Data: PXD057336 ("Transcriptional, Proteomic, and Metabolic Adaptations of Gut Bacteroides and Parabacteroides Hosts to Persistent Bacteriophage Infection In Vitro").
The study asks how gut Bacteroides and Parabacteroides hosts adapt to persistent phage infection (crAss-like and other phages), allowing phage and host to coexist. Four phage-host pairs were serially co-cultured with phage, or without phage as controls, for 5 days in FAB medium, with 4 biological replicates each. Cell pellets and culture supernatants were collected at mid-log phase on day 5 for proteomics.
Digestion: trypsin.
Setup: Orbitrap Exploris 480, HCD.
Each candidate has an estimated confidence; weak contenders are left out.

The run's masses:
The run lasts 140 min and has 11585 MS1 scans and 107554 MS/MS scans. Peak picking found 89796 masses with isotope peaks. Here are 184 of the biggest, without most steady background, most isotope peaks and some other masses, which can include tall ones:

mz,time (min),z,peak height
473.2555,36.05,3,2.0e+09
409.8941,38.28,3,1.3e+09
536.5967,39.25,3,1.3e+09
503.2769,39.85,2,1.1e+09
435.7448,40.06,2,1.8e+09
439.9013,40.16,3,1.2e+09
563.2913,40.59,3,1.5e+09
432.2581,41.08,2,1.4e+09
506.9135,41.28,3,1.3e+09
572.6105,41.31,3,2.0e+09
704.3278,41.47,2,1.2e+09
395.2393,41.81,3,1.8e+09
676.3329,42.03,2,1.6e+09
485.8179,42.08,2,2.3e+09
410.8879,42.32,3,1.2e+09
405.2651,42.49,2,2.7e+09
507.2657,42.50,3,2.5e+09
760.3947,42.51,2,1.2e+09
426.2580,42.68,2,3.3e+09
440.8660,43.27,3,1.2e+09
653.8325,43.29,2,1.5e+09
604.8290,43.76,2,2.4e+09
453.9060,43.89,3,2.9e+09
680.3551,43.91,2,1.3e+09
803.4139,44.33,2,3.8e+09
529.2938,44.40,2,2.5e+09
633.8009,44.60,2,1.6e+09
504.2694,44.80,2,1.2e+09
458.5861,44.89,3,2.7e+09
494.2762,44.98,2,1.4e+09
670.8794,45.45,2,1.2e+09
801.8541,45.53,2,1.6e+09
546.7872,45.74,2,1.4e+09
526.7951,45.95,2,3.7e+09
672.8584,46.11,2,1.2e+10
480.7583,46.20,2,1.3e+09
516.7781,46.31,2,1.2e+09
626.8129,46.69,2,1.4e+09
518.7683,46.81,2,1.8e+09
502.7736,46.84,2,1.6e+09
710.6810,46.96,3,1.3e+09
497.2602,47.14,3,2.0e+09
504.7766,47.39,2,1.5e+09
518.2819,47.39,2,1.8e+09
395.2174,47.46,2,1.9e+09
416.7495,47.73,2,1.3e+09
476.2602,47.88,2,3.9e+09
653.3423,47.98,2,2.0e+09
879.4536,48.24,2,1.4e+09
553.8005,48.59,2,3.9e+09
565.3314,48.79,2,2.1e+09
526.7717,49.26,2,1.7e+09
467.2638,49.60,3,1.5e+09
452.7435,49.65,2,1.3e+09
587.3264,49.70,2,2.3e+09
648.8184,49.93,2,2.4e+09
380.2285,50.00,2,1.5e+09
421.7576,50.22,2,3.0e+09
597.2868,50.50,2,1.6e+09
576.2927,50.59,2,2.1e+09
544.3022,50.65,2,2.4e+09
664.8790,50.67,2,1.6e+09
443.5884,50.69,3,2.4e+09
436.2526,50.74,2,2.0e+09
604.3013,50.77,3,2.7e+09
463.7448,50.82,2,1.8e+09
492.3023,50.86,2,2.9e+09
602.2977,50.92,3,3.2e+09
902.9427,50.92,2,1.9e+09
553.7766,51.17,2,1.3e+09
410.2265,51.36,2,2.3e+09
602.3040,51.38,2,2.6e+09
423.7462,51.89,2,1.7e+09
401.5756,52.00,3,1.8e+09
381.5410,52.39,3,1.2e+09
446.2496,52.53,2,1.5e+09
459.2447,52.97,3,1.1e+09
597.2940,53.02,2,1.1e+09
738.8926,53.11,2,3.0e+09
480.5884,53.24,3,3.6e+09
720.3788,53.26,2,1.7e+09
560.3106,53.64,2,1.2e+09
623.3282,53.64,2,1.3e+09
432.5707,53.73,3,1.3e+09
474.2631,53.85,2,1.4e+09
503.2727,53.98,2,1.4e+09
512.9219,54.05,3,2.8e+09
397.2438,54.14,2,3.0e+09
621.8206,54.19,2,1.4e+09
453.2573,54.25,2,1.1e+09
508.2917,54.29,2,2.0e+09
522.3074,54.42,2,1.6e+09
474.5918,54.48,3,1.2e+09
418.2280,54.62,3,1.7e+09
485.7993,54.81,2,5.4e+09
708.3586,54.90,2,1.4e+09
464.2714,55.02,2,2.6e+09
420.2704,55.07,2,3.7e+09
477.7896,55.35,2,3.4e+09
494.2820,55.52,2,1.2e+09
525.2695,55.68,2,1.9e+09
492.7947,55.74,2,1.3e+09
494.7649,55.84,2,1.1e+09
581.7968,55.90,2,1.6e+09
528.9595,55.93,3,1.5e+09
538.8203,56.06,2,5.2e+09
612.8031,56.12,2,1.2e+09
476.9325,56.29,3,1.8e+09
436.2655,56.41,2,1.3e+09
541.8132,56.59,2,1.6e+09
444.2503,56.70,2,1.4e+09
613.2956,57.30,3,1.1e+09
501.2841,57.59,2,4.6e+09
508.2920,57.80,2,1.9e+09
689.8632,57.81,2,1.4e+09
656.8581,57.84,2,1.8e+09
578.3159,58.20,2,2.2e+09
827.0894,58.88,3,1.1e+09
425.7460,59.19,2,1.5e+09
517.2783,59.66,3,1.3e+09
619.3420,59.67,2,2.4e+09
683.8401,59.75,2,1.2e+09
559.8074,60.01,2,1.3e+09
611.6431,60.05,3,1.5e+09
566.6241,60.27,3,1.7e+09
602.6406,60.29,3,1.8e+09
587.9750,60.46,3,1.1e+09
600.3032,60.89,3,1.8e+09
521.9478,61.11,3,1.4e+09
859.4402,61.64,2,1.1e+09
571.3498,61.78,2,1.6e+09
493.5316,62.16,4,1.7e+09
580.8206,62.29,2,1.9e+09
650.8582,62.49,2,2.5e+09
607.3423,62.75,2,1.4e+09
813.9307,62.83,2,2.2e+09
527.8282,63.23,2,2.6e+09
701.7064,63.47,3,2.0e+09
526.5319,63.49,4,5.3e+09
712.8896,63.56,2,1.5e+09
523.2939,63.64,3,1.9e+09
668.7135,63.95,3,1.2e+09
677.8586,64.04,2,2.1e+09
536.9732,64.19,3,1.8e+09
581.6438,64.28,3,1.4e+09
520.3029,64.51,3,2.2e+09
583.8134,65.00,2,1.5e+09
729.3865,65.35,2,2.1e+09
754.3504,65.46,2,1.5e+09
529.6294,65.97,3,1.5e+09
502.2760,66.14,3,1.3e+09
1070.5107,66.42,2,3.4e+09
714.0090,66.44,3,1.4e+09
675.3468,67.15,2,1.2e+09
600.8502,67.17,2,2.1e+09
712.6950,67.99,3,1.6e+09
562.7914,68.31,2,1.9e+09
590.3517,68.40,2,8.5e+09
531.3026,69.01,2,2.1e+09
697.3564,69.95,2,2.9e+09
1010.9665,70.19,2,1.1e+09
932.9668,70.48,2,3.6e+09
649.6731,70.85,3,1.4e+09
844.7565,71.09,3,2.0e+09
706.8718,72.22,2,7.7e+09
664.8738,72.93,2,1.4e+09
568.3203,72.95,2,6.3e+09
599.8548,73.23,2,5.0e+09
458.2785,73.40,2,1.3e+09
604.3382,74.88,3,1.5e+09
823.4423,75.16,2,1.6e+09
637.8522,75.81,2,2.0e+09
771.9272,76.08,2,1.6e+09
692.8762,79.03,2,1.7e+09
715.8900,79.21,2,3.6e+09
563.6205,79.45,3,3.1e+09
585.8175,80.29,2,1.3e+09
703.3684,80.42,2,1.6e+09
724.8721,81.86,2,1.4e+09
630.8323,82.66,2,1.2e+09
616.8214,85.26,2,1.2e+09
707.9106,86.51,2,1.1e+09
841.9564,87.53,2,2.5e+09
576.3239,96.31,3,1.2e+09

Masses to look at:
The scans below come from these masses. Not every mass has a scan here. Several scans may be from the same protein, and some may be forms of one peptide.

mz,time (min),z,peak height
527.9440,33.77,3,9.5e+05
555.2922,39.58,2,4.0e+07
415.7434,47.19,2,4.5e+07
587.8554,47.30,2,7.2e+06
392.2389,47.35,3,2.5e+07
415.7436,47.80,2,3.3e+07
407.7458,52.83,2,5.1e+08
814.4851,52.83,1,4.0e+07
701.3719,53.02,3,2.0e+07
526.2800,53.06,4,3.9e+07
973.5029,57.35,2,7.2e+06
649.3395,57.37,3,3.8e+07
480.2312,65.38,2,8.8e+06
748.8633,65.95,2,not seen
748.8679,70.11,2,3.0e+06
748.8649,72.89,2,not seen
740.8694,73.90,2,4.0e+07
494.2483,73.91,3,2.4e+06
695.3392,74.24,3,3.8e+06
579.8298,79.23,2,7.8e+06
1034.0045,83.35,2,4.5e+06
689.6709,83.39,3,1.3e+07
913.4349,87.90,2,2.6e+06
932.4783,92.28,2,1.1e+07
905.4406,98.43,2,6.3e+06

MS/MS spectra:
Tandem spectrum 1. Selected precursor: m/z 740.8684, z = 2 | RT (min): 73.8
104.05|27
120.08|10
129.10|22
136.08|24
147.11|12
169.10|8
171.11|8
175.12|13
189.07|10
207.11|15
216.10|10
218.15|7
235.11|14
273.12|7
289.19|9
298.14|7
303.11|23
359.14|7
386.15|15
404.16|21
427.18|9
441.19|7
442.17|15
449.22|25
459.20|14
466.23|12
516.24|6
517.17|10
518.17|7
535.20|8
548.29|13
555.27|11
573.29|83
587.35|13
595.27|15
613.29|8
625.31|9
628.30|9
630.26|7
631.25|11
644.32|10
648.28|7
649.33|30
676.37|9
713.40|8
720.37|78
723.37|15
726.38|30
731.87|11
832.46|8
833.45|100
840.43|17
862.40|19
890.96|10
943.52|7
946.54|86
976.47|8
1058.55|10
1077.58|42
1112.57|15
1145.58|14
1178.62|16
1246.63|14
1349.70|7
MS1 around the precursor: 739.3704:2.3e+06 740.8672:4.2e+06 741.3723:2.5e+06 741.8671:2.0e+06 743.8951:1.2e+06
Peptide: MGNTMLLATVC[+57.0215]AAK
Posterior probability: 0.99
Peaks accounted for:
- 104.05: immonium M
- 129.10: y1-H2O
- 147.11: y1
- 189.07: b2
- 216.10: internal NT
- 218.15: y2
- 273.12: internal GNT
- 289.19: y3
- 303.11: b3
- 386.15: b4-H2O
- 404.16: b4
- 449.22: y4
- 518.17: b5-NH3
- 535.20: b5
- 548.29: y5
- 631.25: b6-NH3
- 648.28: b6
- 649.33: y6
- 720.37: y7
- 731.87: prec-H2O++
- 833.45: y8
- 946.54: y9
- 1077.58: y10
- 1178.62: y11
- 1349.70: y13

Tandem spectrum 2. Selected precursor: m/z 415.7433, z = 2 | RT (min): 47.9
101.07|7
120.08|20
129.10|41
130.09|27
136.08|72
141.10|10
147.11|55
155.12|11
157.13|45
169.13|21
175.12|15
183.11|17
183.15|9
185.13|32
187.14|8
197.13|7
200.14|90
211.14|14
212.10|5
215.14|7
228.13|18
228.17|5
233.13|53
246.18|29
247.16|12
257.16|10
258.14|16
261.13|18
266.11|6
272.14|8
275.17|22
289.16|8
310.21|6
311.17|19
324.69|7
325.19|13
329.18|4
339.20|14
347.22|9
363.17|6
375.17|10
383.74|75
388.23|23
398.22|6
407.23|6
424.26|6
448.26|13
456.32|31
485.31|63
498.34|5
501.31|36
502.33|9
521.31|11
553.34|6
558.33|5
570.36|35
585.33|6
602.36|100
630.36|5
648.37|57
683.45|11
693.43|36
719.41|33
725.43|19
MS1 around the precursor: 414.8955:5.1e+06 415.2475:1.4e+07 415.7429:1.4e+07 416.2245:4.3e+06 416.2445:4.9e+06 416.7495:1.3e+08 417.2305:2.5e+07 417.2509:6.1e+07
Peptide: M[+15.9949]INPIVK
Posterior probability: 0.99
Peaks accounted for:
- 129.10: y1-H2O
- 130.09: y1-NH3
- 147.11: y1
- 197.13: b2-CH4SO
- 228.17: y2-H2O
- 233.13: a2
- 246.18: y2
- 261.13: b2
- 311.17: b3-CH4SO
- 375.17: b3
- 383.74: prec-CH4SO++
- 407.23: prec-NH3++
- 456.32: y4
- 521.31: b5-CH4SO
- 553.34: y5-NH3
- 570.36: y5
- 683.45: y6

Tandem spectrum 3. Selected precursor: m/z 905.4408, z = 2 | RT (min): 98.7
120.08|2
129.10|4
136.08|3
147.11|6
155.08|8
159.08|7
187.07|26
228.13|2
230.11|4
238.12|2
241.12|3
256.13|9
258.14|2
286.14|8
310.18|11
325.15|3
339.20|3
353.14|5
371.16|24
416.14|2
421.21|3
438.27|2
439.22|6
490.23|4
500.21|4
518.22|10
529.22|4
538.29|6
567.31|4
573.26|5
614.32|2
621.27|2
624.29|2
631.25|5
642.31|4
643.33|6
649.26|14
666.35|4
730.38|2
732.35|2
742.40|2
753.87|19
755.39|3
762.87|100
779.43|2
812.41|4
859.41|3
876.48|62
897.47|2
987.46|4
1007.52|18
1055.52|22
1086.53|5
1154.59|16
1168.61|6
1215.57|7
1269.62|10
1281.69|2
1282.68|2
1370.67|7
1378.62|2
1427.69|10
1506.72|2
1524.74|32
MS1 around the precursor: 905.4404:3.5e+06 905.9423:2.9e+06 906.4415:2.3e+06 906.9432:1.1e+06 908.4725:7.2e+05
Peptide: DAVPGTDFMPLQVEYK
Posterior probability: 0.99
Peaks accounted for:
- 120.08: immonium F
- 129.10: y1-H2O
- 136.08: immonium Y
- 147.11: y1
- 155.08: internal PG
- 159.08: a2
- 187.07: b2
- 228.13: internal QV
- 238.12: internal PGT-H2O
- 256.13: internal PGT
- 258.14: a3
- 286.14: b3
- 310.18: y2
- 339.20: internal PLQ
- 371.16: internal PGTD
- 421.21: y3-H2O
- 438.27: internal PLQV
- 439.22: y3
- 518.22: internal PGTDF
- 538.29: y4
- 567.31: internal PLQVE
- 649.26: internal PGTDFM
- 666.35: y5
- 730.38: internal PLQVEY
- 753.87: y13-H2O++
- 762.87: y13++
- 779.43: y6
- 812.41: y14++
- 876.48: y7
- 1007.52: y8
- 1154.59: y9
- 1269.62: y10
- 1370.67: y11
- 1427.69: y12
- 1506.72: y13-H2O
- 1524.74: y13

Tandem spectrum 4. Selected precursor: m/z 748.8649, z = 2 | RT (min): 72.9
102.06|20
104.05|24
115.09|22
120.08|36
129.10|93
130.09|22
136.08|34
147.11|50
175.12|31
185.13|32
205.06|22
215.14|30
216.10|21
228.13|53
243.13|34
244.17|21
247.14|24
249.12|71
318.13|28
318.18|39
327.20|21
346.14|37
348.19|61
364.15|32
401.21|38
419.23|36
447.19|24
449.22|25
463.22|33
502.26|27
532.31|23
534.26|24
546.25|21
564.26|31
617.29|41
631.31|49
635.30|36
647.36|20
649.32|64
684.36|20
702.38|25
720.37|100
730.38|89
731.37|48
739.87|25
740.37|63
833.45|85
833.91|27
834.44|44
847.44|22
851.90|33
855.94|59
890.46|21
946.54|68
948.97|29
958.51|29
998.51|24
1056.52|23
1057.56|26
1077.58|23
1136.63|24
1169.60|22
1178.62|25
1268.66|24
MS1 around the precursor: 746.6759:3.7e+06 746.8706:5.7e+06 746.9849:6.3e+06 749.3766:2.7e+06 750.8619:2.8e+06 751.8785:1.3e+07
Against scan 1, this peptide measures about 15.99 Da heavier. Recurring here: scan 1's y1, y4, y7, y8, y9, y10 and y11. Shifted by that mass: that scan's b2 to 205.06.
Peptide: M[+15.9949]GNTMLLATVC[+57.0215]AAK
Posterior probability: 0.99
Peaks accounted for:
- 104.05: immonium M
- 129.10: y1-H2O
- 130.09: y1-NH3
- 147.11: y1
- 205.06: b2
- 449.22: y4
- 720.37: y7
- 833.45: y8
- 946.54: y9
- 1077.58: y10
- 1178.62: y11

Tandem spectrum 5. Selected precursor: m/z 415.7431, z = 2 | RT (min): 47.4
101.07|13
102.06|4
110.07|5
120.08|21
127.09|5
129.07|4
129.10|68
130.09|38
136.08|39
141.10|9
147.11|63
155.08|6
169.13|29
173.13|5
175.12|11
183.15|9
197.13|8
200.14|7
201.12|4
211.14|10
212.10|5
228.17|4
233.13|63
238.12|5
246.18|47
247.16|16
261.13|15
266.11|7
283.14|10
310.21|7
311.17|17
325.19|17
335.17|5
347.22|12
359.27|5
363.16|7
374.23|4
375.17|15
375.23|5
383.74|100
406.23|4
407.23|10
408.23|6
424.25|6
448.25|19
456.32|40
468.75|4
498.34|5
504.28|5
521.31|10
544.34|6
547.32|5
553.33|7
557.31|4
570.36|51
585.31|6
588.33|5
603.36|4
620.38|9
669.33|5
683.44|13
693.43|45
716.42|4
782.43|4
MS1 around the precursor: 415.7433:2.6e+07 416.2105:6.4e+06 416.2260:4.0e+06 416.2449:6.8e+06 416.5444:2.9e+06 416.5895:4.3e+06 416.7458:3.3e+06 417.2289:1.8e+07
Same precursor as scan 2. The peaks in common include scan 2's b2, b3, y1, y2, y4, y5 and y6.
Peptide: M[+15.9949]INPIVK
Posterior probability: 0.99
Peaks accounted for:
- 129.10: y1-H2O
- 130.09: y1-NH3
- 147.11: y1
- 197.13: b2-CH4SO
- 228.17: y2-H2O
- 233.13: a2
- 246.18: y2
- 261.13: b2
- 310.21: internal PIV
- 311.17: b3-CH4SO
- 325.19: internal INP
- 359.27: y3
- 375.17: b3
- 383.74: prec-CH4SO++
- 407.23: prec-NH3++
- 408.23: b4-CH4SO
- 424.25: internal NPIV
- 456.32: y4
- 521.31: b5-CH4SO
- 553.33: y5-NH3
- 557.31: a5
- 570.36: y5
- 585.31: b5
- 620.38: b6-CH4SO
- 683.44: y6

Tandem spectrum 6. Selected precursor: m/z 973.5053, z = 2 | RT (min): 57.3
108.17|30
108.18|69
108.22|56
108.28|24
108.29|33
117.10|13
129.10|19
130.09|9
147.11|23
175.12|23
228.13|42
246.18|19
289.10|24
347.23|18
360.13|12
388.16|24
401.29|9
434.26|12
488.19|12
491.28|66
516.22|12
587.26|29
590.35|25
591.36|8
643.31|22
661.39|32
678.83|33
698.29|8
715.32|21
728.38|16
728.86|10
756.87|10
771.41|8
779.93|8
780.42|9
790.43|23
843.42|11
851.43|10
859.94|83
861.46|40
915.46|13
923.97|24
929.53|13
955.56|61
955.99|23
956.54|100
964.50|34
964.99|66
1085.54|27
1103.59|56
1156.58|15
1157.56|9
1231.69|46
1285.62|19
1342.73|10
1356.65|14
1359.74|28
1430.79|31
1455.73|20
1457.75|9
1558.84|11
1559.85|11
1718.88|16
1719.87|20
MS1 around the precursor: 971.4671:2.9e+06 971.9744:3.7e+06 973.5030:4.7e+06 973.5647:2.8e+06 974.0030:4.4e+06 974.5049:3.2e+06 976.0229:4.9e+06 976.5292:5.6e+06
Peptide: VQC[+57.0215]QAQKELAEAVGSTVK
Posterior probability: 0.99
Peaks accounted for:
- 129.10: y1-H2O
- 130.09: y1-NH3
- 147.11: y1
- 228.13: b2
- 246.18: y2
- 289.10: internal QC[+57.0215]
- 347.23: y3
- 360.13: internal C[+57.0215]QA
- 388.16: b3
- 434.26: y4
- 488.19: internal QC[+57.0215]QA
- 491.28: y5
- 516.22: b4
- 587.26: b5
- 590.35: y6
- 643.31: b11++
- 661.39: y7
- 678.83: b12++
- 698.29: b6-NH3
- 715.32: b6
- 756.87: b14++
- 771.41: y15-NH3++
- 779.93: y15++
- 790.43: y8
- 843.42: b7
- 851.43: y16-NH3++
- 859.94: y16++
- 861.46: y9
- 915.46: y17-NH3++
- 923.97: y17++
- 956.54: y10-H2O
- 964.50: prec-H2O++
- 964.99: prec-NH3++
- 1085.54: b9
- 1103.59: y11
- 1156.58: b10
- 1231.69: y12
- 1285.62: b11
- 1342.73: y13-NH3
- 1356.65: b12
- 1359.74: y13
- 1430.79: y14
- 1455.73: b13
- 1558.84: y15
- 1559.85: y15 M+1
- 1718.88: y16
- 1719.87: y16 M+1

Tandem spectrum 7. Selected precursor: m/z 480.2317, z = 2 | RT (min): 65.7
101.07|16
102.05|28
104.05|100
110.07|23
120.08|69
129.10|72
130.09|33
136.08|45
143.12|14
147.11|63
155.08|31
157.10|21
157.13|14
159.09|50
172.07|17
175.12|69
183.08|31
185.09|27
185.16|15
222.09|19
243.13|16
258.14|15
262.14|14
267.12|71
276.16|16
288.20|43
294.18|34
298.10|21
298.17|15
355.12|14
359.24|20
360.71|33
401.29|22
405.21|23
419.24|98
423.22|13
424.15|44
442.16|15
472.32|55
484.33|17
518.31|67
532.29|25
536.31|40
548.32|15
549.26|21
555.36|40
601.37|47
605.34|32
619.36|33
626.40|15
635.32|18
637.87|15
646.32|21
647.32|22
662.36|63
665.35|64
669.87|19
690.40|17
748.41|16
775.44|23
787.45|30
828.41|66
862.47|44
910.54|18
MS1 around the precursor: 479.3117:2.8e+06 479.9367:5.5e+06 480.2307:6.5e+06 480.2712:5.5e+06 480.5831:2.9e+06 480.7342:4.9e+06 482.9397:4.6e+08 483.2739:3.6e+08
Peptide: [-17.0265]-QADGSVMLR
Posterior probability: 0.99
Peaks accounted for:
- 101.07: immonium Q
- 104.05: immonium M
- 155.08: a2
- 175.12: y1
- 183.08: b2
- 288.20: y2
- 298.10: b3
- 355.12: b4
- 419.24: y3
- 424.15: b5-H2O
- 442.16: b5
- 518.31: y4
- 605.34: y5
- 662.36: y6
Probable co-eluting peptide: VGIGHGNLAAM[+15.9949]LLR [z=3] - b2 157.10, y3 401.29, y4 548.32, y5 619.36, b7 635.32, y6 690.40, b8 748.41

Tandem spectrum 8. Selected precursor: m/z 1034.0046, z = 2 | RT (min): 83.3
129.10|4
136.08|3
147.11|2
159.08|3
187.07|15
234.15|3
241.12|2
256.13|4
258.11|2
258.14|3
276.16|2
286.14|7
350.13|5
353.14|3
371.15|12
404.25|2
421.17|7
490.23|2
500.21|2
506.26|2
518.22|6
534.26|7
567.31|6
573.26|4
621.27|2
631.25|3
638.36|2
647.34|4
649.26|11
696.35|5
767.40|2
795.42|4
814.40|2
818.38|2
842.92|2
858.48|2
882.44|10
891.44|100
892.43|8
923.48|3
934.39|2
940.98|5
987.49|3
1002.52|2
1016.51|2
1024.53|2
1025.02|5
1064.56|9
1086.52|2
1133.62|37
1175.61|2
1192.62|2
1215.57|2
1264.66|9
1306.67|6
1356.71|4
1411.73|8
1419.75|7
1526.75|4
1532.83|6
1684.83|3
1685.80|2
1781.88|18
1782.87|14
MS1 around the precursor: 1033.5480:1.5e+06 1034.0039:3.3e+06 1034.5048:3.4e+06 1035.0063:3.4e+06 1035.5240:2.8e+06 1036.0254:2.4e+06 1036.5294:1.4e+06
Relative to scan 3, the neutral mass is about 257.13 Da heavier. Recurring here: that scan's b2, b3 and y1. Moved by the same mass: scan 3's y2 to 567.31 (y4 here), y3 to 696.35 (y5 here), y4 to 795.42 (y6 here), y5 to 923.48 (y7 here), y7 to 1133.62 (y9 here).
Peptide: DAVPGTDFMPLQVEYKEK
Posterior probability: 0.99
Peaks accounted for:
- 129.10: y1-H2O
- 136.08: immonium Y
- 147.11: y1
- 159.08: a2
- 187.07: b2
- 256.13: internal PGT
- 258.14: a3
- 276.16: y2
- 286.14: b3
- 404.25: y3
- 518.22: internal PGTDF
- 567.31: y4
- 649.26: internal PGTDFM
- 696.35: y5
- 795.42: y6
- 814.40: y13++
- 842.92: y14++
- 882.44: y15-H2O++
- 891.44: y15++
- 923.48: y7
- 934.39: b9
- 940.98: y16++
- 1133.62: y9
- 1264.66: y10
- 1411.73: y11
- 1526.75: y12
- 1684.83: y14
- 1781.88: y15
Probable co-eluting peptide: YDAAIILNQPSLEKFESK [z=2] - y2 234.15, b3 350.13, b4 421.17, b5 534.26, b6 647.34, b9 1002.52, y9 1064.56, y10 1192.62, y11 1306.67, y12 1419.75, y13 1532.83

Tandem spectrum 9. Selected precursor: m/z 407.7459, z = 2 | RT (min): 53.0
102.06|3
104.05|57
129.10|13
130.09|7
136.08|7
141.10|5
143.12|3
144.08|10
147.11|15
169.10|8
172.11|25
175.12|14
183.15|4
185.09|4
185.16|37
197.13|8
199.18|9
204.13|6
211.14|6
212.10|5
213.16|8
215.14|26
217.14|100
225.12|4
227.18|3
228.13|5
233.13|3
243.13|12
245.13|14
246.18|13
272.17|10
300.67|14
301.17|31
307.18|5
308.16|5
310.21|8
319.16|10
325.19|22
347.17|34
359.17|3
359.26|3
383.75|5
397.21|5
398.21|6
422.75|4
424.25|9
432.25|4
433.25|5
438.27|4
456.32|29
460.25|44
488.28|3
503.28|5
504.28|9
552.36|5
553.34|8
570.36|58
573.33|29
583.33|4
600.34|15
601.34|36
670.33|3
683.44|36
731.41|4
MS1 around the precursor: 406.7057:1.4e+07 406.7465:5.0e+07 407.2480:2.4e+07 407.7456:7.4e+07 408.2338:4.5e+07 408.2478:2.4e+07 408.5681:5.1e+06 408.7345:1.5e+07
Compared with scan 5, the neutral mass is about 15.99 Da lighter. Shared peaks include that scan's y1, y2, y3, y4, y5 and y6. Shifted by that mass: that scan's b2 to 245.13, b3 to 359.17.
Peptide: MINPIVK
Posterior probability: 0.99
Peaks accounted for:
- 104.05: immonium M
- 129.10: y1-H2O
- 130.09: y1-NH3
- 147.11: y1
- 217.14: a2
- 245.13: b2
- 246.18: y2
- 310.21: internal PIV
- 325.19: internal INP
- 359.17: b3
- 359.26: y3
- 424.25: internal NPIV
- 438.27: internal INPI
- 456.32: y4
- 553.34: y5-NH3
- 570.36: y5
- 683.44: y6

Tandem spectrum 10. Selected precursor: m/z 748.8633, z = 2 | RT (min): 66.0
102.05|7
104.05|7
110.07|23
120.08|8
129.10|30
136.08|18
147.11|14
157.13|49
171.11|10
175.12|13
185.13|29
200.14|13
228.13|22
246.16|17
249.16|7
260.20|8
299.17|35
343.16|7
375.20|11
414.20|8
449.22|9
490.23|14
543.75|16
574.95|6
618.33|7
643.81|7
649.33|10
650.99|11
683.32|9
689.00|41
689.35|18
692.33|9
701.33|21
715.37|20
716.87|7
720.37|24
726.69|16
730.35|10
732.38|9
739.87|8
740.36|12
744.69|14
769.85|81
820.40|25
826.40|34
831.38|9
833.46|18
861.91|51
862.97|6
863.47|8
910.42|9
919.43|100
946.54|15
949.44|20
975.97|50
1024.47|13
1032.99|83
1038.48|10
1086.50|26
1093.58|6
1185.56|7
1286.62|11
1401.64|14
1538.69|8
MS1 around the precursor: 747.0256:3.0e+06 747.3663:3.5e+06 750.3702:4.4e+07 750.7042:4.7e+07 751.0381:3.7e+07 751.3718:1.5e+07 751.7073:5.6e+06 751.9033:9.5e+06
Same precursor as scan 4, but 7 min earlier. A modification may sit on another residue here, which would move the fragments between the two sites. The peaks in common include that scan's y1, y4, y7, y8 and y9.
Peptide: MGNTM[+15.9949]LLATVC[+57.0215]AAK
Posterior probability: 0.90
Peaks accounted for:
- 104.05: immonium M
- 129.10: y1-H2O
- 147.11: y1
- 200.14: y2-H2O
- 449.22: y4
- 649.33: y6
- 716.87: prec-CH4SO++
- 720.37: y7
- 739.87: prec-H2O++
- 740.36: prec-NH3++
- 831.38: b8-NH3
- 833.46: y8
- 946.54: y9
- 949.44: b9
- 1093.58: y10
- 1286.62: b13-CH4SO

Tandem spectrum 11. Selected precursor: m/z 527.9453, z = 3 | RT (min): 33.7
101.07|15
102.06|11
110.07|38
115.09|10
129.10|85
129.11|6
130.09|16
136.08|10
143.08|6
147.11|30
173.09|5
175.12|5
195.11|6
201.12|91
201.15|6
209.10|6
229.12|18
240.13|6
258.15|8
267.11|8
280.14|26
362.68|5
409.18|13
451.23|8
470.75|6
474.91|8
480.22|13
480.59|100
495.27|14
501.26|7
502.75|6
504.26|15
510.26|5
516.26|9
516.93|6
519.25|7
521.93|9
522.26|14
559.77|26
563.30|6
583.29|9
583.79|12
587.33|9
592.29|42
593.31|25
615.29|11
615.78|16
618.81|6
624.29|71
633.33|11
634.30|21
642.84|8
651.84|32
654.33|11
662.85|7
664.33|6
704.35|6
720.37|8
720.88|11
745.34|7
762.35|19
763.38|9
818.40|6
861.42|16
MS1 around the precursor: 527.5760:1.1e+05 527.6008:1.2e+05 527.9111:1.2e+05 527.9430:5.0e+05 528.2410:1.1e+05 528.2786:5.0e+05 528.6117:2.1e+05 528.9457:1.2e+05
Peptide: AAHEAIKVQC[+57.0215]QAQK
Posterior probability: 0.99
Peaks accounted for:
- 101.07: immonium Q
- 102.06: immonium E
- 110.07: immonium H
- 115.09: a2
- 129.10: y1-H2O
- 130.09: y1-NH3
- 143.08: b2
- 147.11: y1
- 258.15: y2-NH3
- 280.14: b3
- 409.18: b4
- 451.23: internal HEAI
- 480.22: b5
- 480.59: y12+++
- 495.27: y8++
- 504.26: y13+++
- 516.26: internal KVQC[+57.0215]
- 522.26: prec-NH3+++
- 587.33: y10++
- 593.31: b6
- 618.81: b11++
- 634.30: y5
- 642.84: y11-H2O++
- 651.84: y11++
- 654.33: b12++
- 720.37: y12++
- 745.34: y6-NH3
- 762.35: y6
- 861.42: y7

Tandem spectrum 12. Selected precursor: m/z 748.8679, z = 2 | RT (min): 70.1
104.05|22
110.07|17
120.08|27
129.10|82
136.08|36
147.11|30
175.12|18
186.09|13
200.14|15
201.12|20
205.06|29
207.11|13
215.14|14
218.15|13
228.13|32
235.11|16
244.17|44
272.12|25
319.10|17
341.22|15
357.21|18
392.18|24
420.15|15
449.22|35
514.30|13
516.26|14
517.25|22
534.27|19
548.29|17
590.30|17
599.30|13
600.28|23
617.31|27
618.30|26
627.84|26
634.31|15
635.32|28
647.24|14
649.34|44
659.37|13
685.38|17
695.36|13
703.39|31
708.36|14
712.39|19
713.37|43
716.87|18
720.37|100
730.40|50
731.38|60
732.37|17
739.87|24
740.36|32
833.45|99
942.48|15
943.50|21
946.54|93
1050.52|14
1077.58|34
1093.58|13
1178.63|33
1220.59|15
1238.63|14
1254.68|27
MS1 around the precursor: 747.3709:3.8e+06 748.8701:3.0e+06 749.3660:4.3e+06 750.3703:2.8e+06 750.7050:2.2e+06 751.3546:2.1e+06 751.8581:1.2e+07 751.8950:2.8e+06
Same precursor as scan 4, but 3 min earlier. Recurring here: scan 4's b2, y1, y4, y7, y8, y9, y10 and y11.
Peptide: M[+15.9949]GNTMLLATVC[+57.0215]AAK
Posterior probability: 0.99
Peaks accounted for:
- 104.05: immonium M
- 129.10: y1-H2O
- 147.11: y1
- 200.14: y2-H2O
- 201.12: y2-NH3
- 205.06: b2
- 218.15: y2
- 319.10: b3
- 449.22: y4
- 548.29: y5
- 600.28: b6-CH4SO
- 649.34: y6
- 716.87: prec-CH4SO++
- 720.37: y7
- 739.87: prec-H2O++
- 740.36: prec-H2O++ M+1
- 833.45: y8
- 946.54: y9
- 1077.58: y10
- 1178.63: y11

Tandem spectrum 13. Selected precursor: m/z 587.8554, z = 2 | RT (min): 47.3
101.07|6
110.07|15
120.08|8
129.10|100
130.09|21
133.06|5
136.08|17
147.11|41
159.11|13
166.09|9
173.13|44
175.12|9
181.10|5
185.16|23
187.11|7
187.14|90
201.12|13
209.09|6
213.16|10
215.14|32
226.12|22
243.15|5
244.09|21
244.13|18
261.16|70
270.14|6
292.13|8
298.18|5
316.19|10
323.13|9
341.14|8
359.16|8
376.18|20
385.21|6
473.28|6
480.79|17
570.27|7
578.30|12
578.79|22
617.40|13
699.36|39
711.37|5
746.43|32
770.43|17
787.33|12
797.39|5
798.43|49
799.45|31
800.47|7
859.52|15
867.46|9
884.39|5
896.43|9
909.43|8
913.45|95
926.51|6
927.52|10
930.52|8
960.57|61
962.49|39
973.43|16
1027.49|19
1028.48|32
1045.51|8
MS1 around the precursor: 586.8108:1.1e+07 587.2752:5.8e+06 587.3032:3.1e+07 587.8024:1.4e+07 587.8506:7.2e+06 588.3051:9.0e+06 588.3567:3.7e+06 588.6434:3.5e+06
Peptide: TITLETGKLAK
Posterior probability: 0.75
Not ruled out: TITIETGKLAK (prob. 0.20)
Peaks accounted for under the best match:
- 129.10: y1-H2O
- 130.09: y1-NH3
- 147.11: y1
- 187.14: a2
- 201.12: y2-NH3
- 215.14: b2
- 298.18: b3-H2O
- 316.19: b3
- 480.79: y9++
- 617.40: y6
- 746.43: y7
- 859.52: y8
- 960.57: y9

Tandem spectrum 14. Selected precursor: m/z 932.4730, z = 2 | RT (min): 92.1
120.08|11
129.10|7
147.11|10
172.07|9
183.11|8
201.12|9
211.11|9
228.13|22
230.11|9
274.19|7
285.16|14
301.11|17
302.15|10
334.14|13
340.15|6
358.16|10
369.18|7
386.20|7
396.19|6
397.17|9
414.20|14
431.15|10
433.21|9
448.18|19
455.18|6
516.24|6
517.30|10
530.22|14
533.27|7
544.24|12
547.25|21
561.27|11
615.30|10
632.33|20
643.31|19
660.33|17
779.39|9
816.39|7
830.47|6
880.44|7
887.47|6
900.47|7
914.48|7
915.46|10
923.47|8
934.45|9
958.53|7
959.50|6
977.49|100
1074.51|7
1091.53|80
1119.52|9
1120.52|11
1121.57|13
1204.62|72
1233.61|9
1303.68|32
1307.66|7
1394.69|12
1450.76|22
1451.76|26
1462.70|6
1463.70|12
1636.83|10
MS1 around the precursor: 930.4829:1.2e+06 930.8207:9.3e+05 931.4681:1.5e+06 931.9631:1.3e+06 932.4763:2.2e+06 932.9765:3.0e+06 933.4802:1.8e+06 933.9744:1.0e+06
Peptide: INGEFVINPTFDQLEK
Posterior probability: 0.98
Peaks accounted for:
- 120.08: immonium F
- 129.10: y1-H2O
- 147.11: y1
- 172.07: internal NG
- 211.11: b2-NH3
- 228.13: b2
- 285.16: b3
- 301.11: internal NGE
- 334.14: internal GEF
- 386.20: a4
- 396.19: b4-H2O
- 397.17: b4-NH3
- 414.20: b4
- 433.21: internal GEFV
- 448.18: internal NGEF
- 533.27: a5
- 544.24: b5-NH3
- 561.27: b5
- 615.30: y5-NH3
- 632.33: y5
- 643.31: b6-NH3
- 660.33: b6
- 779.39: y6
- 880.44: y7
- 887.47: b8
- 923.47: prec-H2O++
- 977.49: y8
- 1074.51: y9-NH3
- 1091.53: y9
- 1204.62: y10
- 1303.68: y11
- 1450.76: y12
- 1451.76: y12 M+1
- 1636.83: y14

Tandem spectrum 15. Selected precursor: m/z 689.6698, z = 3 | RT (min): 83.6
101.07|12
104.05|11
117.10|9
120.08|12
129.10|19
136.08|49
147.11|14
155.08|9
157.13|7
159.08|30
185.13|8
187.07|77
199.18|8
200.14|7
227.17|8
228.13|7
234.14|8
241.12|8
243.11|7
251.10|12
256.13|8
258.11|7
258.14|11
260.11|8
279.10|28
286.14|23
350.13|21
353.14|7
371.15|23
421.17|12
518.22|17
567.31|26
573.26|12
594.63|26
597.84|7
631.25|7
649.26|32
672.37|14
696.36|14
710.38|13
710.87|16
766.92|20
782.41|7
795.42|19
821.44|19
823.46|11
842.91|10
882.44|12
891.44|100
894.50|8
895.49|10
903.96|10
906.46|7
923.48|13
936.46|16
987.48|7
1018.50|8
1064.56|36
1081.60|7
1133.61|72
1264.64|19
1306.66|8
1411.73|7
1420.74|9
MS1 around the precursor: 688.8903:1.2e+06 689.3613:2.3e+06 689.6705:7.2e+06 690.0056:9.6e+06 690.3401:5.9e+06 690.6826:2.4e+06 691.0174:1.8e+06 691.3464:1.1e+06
The same neutral mass as scan 8, in a different charge state and at about the same time. Shared peaks include that scan's y4, y5, y6, y7, y9, y11, y14++ and y15++.
Peptide: DAVPGTDFMPLQVEYKEK
Posterior probability: 0.90
Peaks accounted for:
- 101.07: immonium Q
- 104.05: immonium M
- 120.08: immonium F
- 129.10: y1-H2O
- 136.08: immonium Y
- 147.11: y1
- 155.08: internal PG
- 159.08: a2
- 187.07: b2
- 200.14: internal QV-CO
- 228.13: internal QV
- 256.13: internal PGT
- 258.14: a3
- 286.14: b3
- 518.22: internal PGTDF
- 567.31: y4
- 594.63: y15+++
- 649.26: internal PGTDFM
- 696.36: y5
- 795.42: y6
- 842.91: y14++
- 882.44: y15-H2O++
- 891.44: y15++
- 906.46: y7-NH3
- 923.48: y7
- 1133.61: y9
- 1411.73: y11
Probable co-eluting peptide: YDAAIILNQPSLEKFESK [z=3] - y2 234.14, b2 279.10, b3 350.13, b4 421.17, y9 1064.56, y11 1306.66

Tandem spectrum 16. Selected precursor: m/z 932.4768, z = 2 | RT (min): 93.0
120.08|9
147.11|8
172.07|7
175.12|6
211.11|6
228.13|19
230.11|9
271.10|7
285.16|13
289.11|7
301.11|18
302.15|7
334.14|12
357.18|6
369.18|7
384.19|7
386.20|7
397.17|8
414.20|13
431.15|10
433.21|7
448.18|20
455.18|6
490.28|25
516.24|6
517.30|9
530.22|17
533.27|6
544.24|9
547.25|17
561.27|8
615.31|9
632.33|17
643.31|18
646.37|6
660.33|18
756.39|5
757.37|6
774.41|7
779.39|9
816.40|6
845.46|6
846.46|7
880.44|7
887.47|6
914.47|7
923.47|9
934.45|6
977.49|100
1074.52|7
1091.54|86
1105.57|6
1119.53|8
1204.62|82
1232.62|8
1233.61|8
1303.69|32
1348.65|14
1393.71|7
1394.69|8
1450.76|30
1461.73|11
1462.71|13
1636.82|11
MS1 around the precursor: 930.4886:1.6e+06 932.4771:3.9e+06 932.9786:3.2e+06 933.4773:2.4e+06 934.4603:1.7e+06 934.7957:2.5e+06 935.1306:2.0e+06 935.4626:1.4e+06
Same precursor as scan 14. Shared peaks include scan 14's y6, y7, y8, y9, y10, y11, y12 and y14.
Peptide: INGEFVINPTFDQLEK
Posterior probability: 0.98
Peaks accounted for:
- 120.08: immonium F
- 147.11: y1
- 172.07: internal NG
- 211.11: b2-NH3
- 228.13: b2
- 285.16: b3
- 301.11: internal NGE
- 334.14: internal GEF
- 357.18: internal DQL
- 386.20: a4
- 397.17: b4-NH3
- 414.20: b4
- 433.21: internal GEFV
- 448.18: internal NGEF
- 517.30: y4
- 533.27: a5
- 544.24: b5-NH3
- 561.27: b5
- 632.33: y5
- 643.31: b6-NH3
- 660.33: b6
- 756.39: b7-NH3
- 779.39: y6
- 880.44: y7
- 887.47: b8
- 923.47: prec-H2O++
- 977.49: y8
- 1074.52: y9-NH3
- 1091.54: y9
- 1204.62: y10
- 1303.69: y11
- 1450.76: y12
- 1636.82: y14

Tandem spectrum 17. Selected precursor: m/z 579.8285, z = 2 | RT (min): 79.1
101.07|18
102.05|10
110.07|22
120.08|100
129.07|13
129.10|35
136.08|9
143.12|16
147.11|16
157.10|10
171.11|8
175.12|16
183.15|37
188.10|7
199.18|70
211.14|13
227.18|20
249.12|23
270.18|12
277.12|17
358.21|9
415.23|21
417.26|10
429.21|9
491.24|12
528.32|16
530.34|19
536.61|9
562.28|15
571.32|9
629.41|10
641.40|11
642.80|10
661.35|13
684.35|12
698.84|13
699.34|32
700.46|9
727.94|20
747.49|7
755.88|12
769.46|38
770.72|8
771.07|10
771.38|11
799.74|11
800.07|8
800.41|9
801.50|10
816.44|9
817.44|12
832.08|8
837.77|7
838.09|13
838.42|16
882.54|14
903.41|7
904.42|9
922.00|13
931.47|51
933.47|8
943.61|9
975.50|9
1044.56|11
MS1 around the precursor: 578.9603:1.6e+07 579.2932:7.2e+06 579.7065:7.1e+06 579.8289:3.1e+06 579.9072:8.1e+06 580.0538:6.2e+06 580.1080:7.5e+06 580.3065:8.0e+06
Peptide: EFIGAIIGPGGK
Posterior probability: 0.99
Peaks accounted for:
- 102.05: a1
- 120.08: immonium F
- 129.10: y1-H2O
- 147.11: y1
- 249.12: a2
- 277.12: b2
- 358.21: y4
- 415.23: y5
- 429.21: b4-H2O
- 528.32: y6
- 571.32: prec-NH3++
- 641.40: y7
- 769.46: y9
- 882.54: y10
Probable co-eluting peptide: VGLINSGGESHGESDLRDAVVTAVINKR [z=5] - b2 157.10, y1 175.12, b3 270.18, y3 417.26, y4 530.34, y5 629.41, y7 801.50

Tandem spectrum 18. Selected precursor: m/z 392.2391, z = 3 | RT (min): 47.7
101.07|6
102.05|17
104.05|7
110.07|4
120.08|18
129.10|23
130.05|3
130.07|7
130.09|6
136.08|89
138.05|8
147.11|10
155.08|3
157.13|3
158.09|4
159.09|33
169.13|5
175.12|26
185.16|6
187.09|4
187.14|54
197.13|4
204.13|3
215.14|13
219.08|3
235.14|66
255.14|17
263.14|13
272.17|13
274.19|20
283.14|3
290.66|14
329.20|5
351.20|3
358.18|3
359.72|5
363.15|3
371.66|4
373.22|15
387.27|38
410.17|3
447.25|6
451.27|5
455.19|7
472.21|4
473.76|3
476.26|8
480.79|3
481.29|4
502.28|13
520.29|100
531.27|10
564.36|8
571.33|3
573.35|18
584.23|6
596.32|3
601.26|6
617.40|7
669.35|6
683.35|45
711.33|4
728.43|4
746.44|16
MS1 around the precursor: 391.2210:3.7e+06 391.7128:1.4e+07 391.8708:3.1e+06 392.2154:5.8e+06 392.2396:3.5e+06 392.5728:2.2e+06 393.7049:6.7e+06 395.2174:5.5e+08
Peptide: TITLETGKLAK
Posterior probability: 0.70
Not ruled out: TITIETGKLAK (prob. 0.20)
Peaks accounted for under the best match:
- 102.05: immonium E
- 129.10: y1-H2O
- 130.09: y1-NH3
- 147.11: y1
- 187.14: a2
- 197.13: b2-H2O
- 215.14: b2
- 480.79: y9++
- 481.29: y9++ M+1
- 617.40: y6
- 728.43: y7-H2O
- 746.44: y7
Probable co-eluting peptide: KDNNEWLVR [z=3] - y1 175.12, y2 274.19, y3 387.27, b4 472.21, y4 573.35, b5 601.26

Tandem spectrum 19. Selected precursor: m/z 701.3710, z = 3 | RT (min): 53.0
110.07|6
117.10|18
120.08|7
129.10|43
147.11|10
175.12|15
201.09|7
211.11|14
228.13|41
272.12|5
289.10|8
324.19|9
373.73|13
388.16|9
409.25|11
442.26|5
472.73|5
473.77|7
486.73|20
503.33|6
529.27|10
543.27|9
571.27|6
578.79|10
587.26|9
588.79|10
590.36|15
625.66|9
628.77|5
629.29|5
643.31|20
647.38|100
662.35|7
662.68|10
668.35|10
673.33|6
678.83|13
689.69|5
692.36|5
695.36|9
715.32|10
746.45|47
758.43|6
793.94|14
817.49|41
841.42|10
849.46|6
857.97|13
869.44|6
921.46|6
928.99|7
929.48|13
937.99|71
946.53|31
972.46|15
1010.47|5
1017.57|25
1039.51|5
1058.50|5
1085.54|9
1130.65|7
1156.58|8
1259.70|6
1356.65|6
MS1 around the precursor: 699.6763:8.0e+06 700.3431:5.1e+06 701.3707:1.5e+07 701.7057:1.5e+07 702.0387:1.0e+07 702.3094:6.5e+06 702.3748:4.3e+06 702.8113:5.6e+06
Against scan 6, the neutral mass is about 156.10 Da heavier. Shared peaks include that scan's b3, b5, b6, b9, b10, b11++, b12 and b12++. Shifted by that mass: that scan's y3 to 503.33 (y4 here), y4 to 590.36 (y5 here), y5 to 647.38 (y6 here), y6 to 746.45 (y7 here), y7 to 817.49 (y8 here).
Peptide: VQC[+57.0215]QAQKELAEAVGSTVKR
Posterior probability: 0.99
Peaks accounted for:
- 175.12: y1
- 201.09: internal AE
- 211.11: b2-NH3
- 228.13: b2
- 272.12: internal AEA
- 289.10: internal QC[+57.0215]
- 324.19: y6++
- 373.73: y7++
- 388.16: b3
- 409.25: y8++
- 442.26: internal KELA
- 473.77: y9++
- 486.73: b8++
- 503.33: y4
- 543.27: b9++
- 578.79: b10++
- 587.26: b5
- 590.36: y5
- 625.66: y17+++
- 643.31: b11++
- 647.38: y6
- 668.35: y18+++
- 678.83: b12++
- 715.32: b6
- 746.45: y7
- 758.43: y14++
- 793.94: y15++
- 817.49: y8
- 849.46: y16-NH3++
- 857.97: y16++
- 928.99: y17-H2O++
- 929.48: y17-NH3++
- 937.99: y17++
- 946.53: y9
- 972.46: b8
- 1017.57: y10
- 1085.54: b9
- 1130.65: y11
- 1156.58: b10
- 1259.70: y12
- 1356.65: b12

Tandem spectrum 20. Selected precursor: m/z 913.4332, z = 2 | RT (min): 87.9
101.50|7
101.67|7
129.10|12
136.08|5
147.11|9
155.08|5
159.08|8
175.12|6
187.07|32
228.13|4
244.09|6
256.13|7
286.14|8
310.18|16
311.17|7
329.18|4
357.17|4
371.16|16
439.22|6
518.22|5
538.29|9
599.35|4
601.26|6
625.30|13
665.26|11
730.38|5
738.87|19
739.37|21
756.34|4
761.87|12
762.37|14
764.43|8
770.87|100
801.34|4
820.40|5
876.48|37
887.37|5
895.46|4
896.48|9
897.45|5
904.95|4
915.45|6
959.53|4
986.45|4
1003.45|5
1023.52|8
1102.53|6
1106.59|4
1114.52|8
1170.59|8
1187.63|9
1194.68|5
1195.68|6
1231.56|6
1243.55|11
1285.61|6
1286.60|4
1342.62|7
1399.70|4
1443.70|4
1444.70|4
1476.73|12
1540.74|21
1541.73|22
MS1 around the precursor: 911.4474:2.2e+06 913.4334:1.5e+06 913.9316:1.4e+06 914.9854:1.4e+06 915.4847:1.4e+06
Against scan 3, this peptide measures about 15.98 Da heavier. Shared peaks include scan 3's b2, b3, y1, y2, y3, y4 and y7. Shifted by that mass, divided by the ion's charge: that scan's y8 to 1023.52, y9 to 1170.59, y10 to 1285.61, y13 to 1540.74, y13++ to 770.87.
Peptide: DAVPGTDFM[+15.9949]PLQVEYK
Posterior probability: 0.99
Peaks accounted for:
- 129.10: y1-H2O
- 136.08: immonium Y
- 147.11: y1
- 155.08: internal PG
- 159.08: a2
- 187.07: b2
- 228.13: internal QV
- 256.13: internal PGT
- 286.14: b3
- 310.18: y2
- 357.17: internal QVE
- 371.16: internal PGTD
- 439.22: y3
- 518.22: internal PGTDF
- 538.29: y4
- 665.26: internal PGTDFM[+15.9949]
- 730.38: internal PLQVEY
- 738.87: y13-CH4SO++
- 739.37: y13-CH4SO++ M+1
- 761.87: y13-H2O++
- 762.37: y13-H2O++ M+1
- 770.87: y13++
- 820.40: y14++
- 876.48: y7
- 1023.52: y8
- 1106.59: y9-CH4SO
- 1170.59: y9
- 1285.61: y10
- 1476.73: y13-CH4SO
- 1540.74: y13
- 1541.73: y13 M+1

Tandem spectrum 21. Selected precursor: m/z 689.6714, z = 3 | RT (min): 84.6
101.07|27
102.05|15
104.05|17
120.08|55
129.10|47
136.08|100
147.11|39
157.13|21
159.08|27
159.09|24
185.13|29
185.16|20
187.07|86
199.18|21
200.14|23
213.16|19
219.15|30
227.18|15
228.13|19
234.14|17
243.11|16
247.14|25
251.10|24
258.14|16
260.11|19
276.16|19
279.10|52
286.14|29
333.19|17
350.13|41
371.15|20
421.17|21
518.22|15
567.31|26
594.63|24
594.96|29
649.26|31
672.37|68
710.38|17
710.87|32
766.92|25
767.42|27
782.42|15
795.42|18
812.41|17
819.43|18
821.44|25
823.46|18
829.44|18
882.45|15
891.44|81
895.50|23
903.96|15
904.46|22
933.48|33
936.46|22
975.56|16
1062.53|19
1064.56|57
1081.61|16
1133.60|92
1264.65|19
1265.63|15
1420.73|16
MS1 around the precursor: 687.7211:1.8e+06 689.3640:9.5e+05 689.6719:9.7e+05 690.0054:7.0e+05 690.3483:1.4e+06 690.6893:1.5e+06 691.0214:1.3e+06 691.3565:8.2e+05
The same neutral mass as scan 8, at another charge. Recurring here: scan 8's b2, b3, y1, y4, y6, y10 and y15++.
Peptide: DAVPGTDFMPLQVEYKEK
Posterior probability: 0.90
Peaks accounted for:
- 101.07: immonium Q
- 102.05: immonium E
- 104.05: immonium M
- 120.08: immonium F
- 129.10: y1-H2O
- 136.08: immonium Y
- 147.11: y1
- 159.08: a2
- 187.07: b2
- 258.14: a3
- 286.14: b3
- 421.17: internal GTDF
- 518.22: internal PGTDF
- 567.31: y4
- 594.63: y15+++
- 594.96: y15+++ M+1
- 649.26: internal PGTDFM
- 795.42: y6
- 882.45: y15-H2O++
- 891.44: y15++
- 1264.65: y10

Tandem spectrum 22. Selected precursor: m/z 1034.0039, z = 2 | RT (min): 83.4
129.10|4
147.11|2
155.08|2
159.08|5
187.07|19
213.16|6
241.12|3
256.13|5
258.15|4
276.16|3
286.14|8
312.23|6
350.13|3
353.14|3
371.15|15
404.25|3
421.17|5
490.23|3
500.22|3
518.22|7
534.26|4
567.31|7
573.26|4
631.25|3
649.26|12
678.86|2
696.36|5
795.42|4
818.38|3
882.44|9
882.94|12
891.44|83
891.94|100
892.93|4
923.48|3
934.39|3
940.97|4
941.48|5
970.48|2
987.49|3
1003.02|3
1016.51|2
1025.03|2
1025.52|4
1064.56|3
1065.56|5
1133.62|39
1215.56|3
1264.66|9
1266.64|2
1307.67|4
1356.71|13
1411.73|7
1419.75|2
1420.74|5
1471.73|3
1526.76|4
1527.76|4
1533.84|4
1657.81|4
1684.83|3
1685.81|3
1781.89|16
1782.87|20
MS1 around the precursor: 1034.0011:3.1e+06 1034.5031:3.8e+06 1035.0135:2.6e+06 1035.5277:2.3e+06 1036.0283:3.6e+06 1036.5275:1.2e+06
Same neutral mass as scan 21, in a different charge state. The peaks in common include that scan's b2, b3, y1, y4, y6, y10 and y15++.
Peptide: DAVPGTDFMPLQVEYKEK
Posterior probability: 0.99
Peaks accounted for:
- 129.10: y1-H2O
- 147.11: y1
- 155.08: internal PG
- 159.08: a2
- 187.07: b2
- 256.13: internal PGT
- 258.15: a3
- 276.16: y2
- 286.14: b3
- 371.15: internal PGTD
- 404.25: y3
- 518.22: internal PGTDF
- 567.31: y4
- 649.26: internal PGTDFM
- 696.36: y5
- 795.42: y6
- 882.44: y15-H2O++
- 882.94: y15-NH3++
- 891.44: y15++
- 891.94: y15++ M+1
- 923.48: y7
- 934.39: b9
- 940.97: y16++
- 941.48: y16++ M+1
- 1133.62: y9
- 1264.66: y10
- 1411.73: y11
- 1526.76: y12
- 1527.76: y12 M+1
- 1684.83: y14
- 1781.89: y15
Probable co-eluting peptide: YDAAIILNQPSLEKFESK [z=2] - b3 350.13, b4 421.17, b5 534.26, y9 1064.56, y12 1419.75

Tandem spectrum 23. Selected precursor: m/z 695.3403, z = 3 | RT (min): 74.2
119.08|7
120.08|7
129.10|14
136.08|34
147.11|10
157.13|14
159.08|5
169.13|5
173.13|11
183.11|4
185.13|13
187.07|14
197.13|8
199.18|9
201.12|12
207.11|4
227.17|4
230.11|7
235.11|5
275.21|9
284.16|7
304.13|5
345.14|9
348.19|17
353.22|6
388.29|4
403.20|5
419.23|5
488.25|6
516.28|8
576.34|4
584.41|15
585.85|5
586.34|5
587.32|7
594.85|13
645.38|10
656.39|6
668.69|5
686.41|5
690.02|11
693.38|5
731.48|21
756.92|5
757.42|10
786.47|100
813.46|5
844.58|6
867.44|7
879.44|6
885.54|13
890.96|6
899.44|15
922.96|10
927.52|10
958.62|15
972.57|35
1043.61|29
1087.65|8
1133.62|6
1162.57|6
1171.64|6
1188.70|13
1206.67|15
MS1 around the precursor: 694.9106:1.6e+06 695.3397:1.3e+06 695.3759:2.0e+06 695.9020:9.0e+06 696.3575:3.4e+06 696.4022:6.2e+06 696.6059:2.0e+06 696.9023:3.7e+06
Peptide: DAVPGTDFM[+15.9949]PLQVEYKEK at M+1
Posterior probability: 0.45
Not ruled out: DAVP[+15.9949]GTDFMPLQVEYKEK at M+1 (prob. 0.20)
Peaks accounted for under the best match:
- 120.08: immonium F
- 129.10: y1-H2O
- 136.08: immonium Y
- 147.11: y1
- 159.08: a2
- 187.07: b2
- 284.16: y4++
- 867.44: y15-CH4SO++
- 899.44: y15++
- 1133.62: y9

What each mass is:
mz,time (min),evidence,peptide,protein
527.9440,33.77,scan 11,AAHEAIKVQC[+57.0215]QAQK,pnp
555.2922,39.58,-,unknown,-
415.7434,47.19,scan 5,M[+15.9949]INPIVK,pnp
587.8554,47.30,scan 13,TITLETGKLAK (I or L uncertain),pnp
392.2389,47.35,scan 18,TITLETGKLAK (I or L uncertain),pnp
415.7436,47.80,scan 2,M[+15.9949]INPIVK,pnp
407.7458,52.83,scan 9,MINPIVK,pnp
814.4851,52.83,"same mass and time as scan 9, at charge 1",MINPIVK,pnp
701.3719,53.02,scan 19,VQC[+57.0215]QAQKELAEAVGSTVKR,pnp
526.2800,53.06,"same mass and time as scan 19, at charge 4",VQC[+57.0215]QAQKELAEAVGSTVKR,pnp
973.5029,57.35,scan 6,VQC[+57.0215]QAQKELAEAVGSTVK,pnp
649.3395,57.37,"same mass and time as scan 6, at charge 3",VQC[+57.0215]QAQKELAEAVGSTVK,pnp
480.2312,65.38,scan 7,[-17.0265]-QADGSVMLR,pnp
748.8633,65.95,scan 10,MGNTM[+15.9949]LLATVC[+57.0215]AAK,pnp
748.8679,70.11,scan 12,M[+15.9949]GNTMLLATVC[+57.0215]AAK,pnp
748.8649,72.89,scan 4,M[+15.9949]GNTMLLATVC[+57.0215]AAK,pnp
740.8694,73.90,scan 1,MGNTMLLATVC[+57.0215]AAK,pnp
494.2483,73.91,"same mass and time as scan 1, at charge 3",MGNTMLLATVC[+57.0215]AAK,pnp
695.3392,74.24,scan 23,DAVPGTDFM[+15.9949]PLQVEYKEK at M+1 (only a guess),"pnp, if the peptide is right"
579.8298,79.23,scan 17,EFIGAIIGPGGK,a variant or close relative of pnp
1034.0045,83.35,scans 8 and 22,DAVPGTDFMPLQVEYKEK,pnp
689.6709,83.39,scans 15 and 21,DAVPGTDFMPLQVEYKEK,pnp
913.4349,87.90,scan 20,DAVPGTDFM[+15.9949]PLQVEYK,pnp
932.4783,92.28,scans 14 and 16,INGEFVINPTFDQLEK,pnp
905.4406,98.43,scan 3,DAVPGTDFMPLQVEYK,pnp

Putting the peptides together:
- Scans 1, 2, 3, 4, 5, 6, 7, 8, 9, 10, 11, 12, 13, 14, 15, 16, 17, 18, 19, 20, 21 and 22: 11 peptides of Polyribonucleotide nucleotidyltransferase (pnp, A0A414L5L5, Bacteroides intestinalis) or of its close relatives. Scan 23 may belong here too.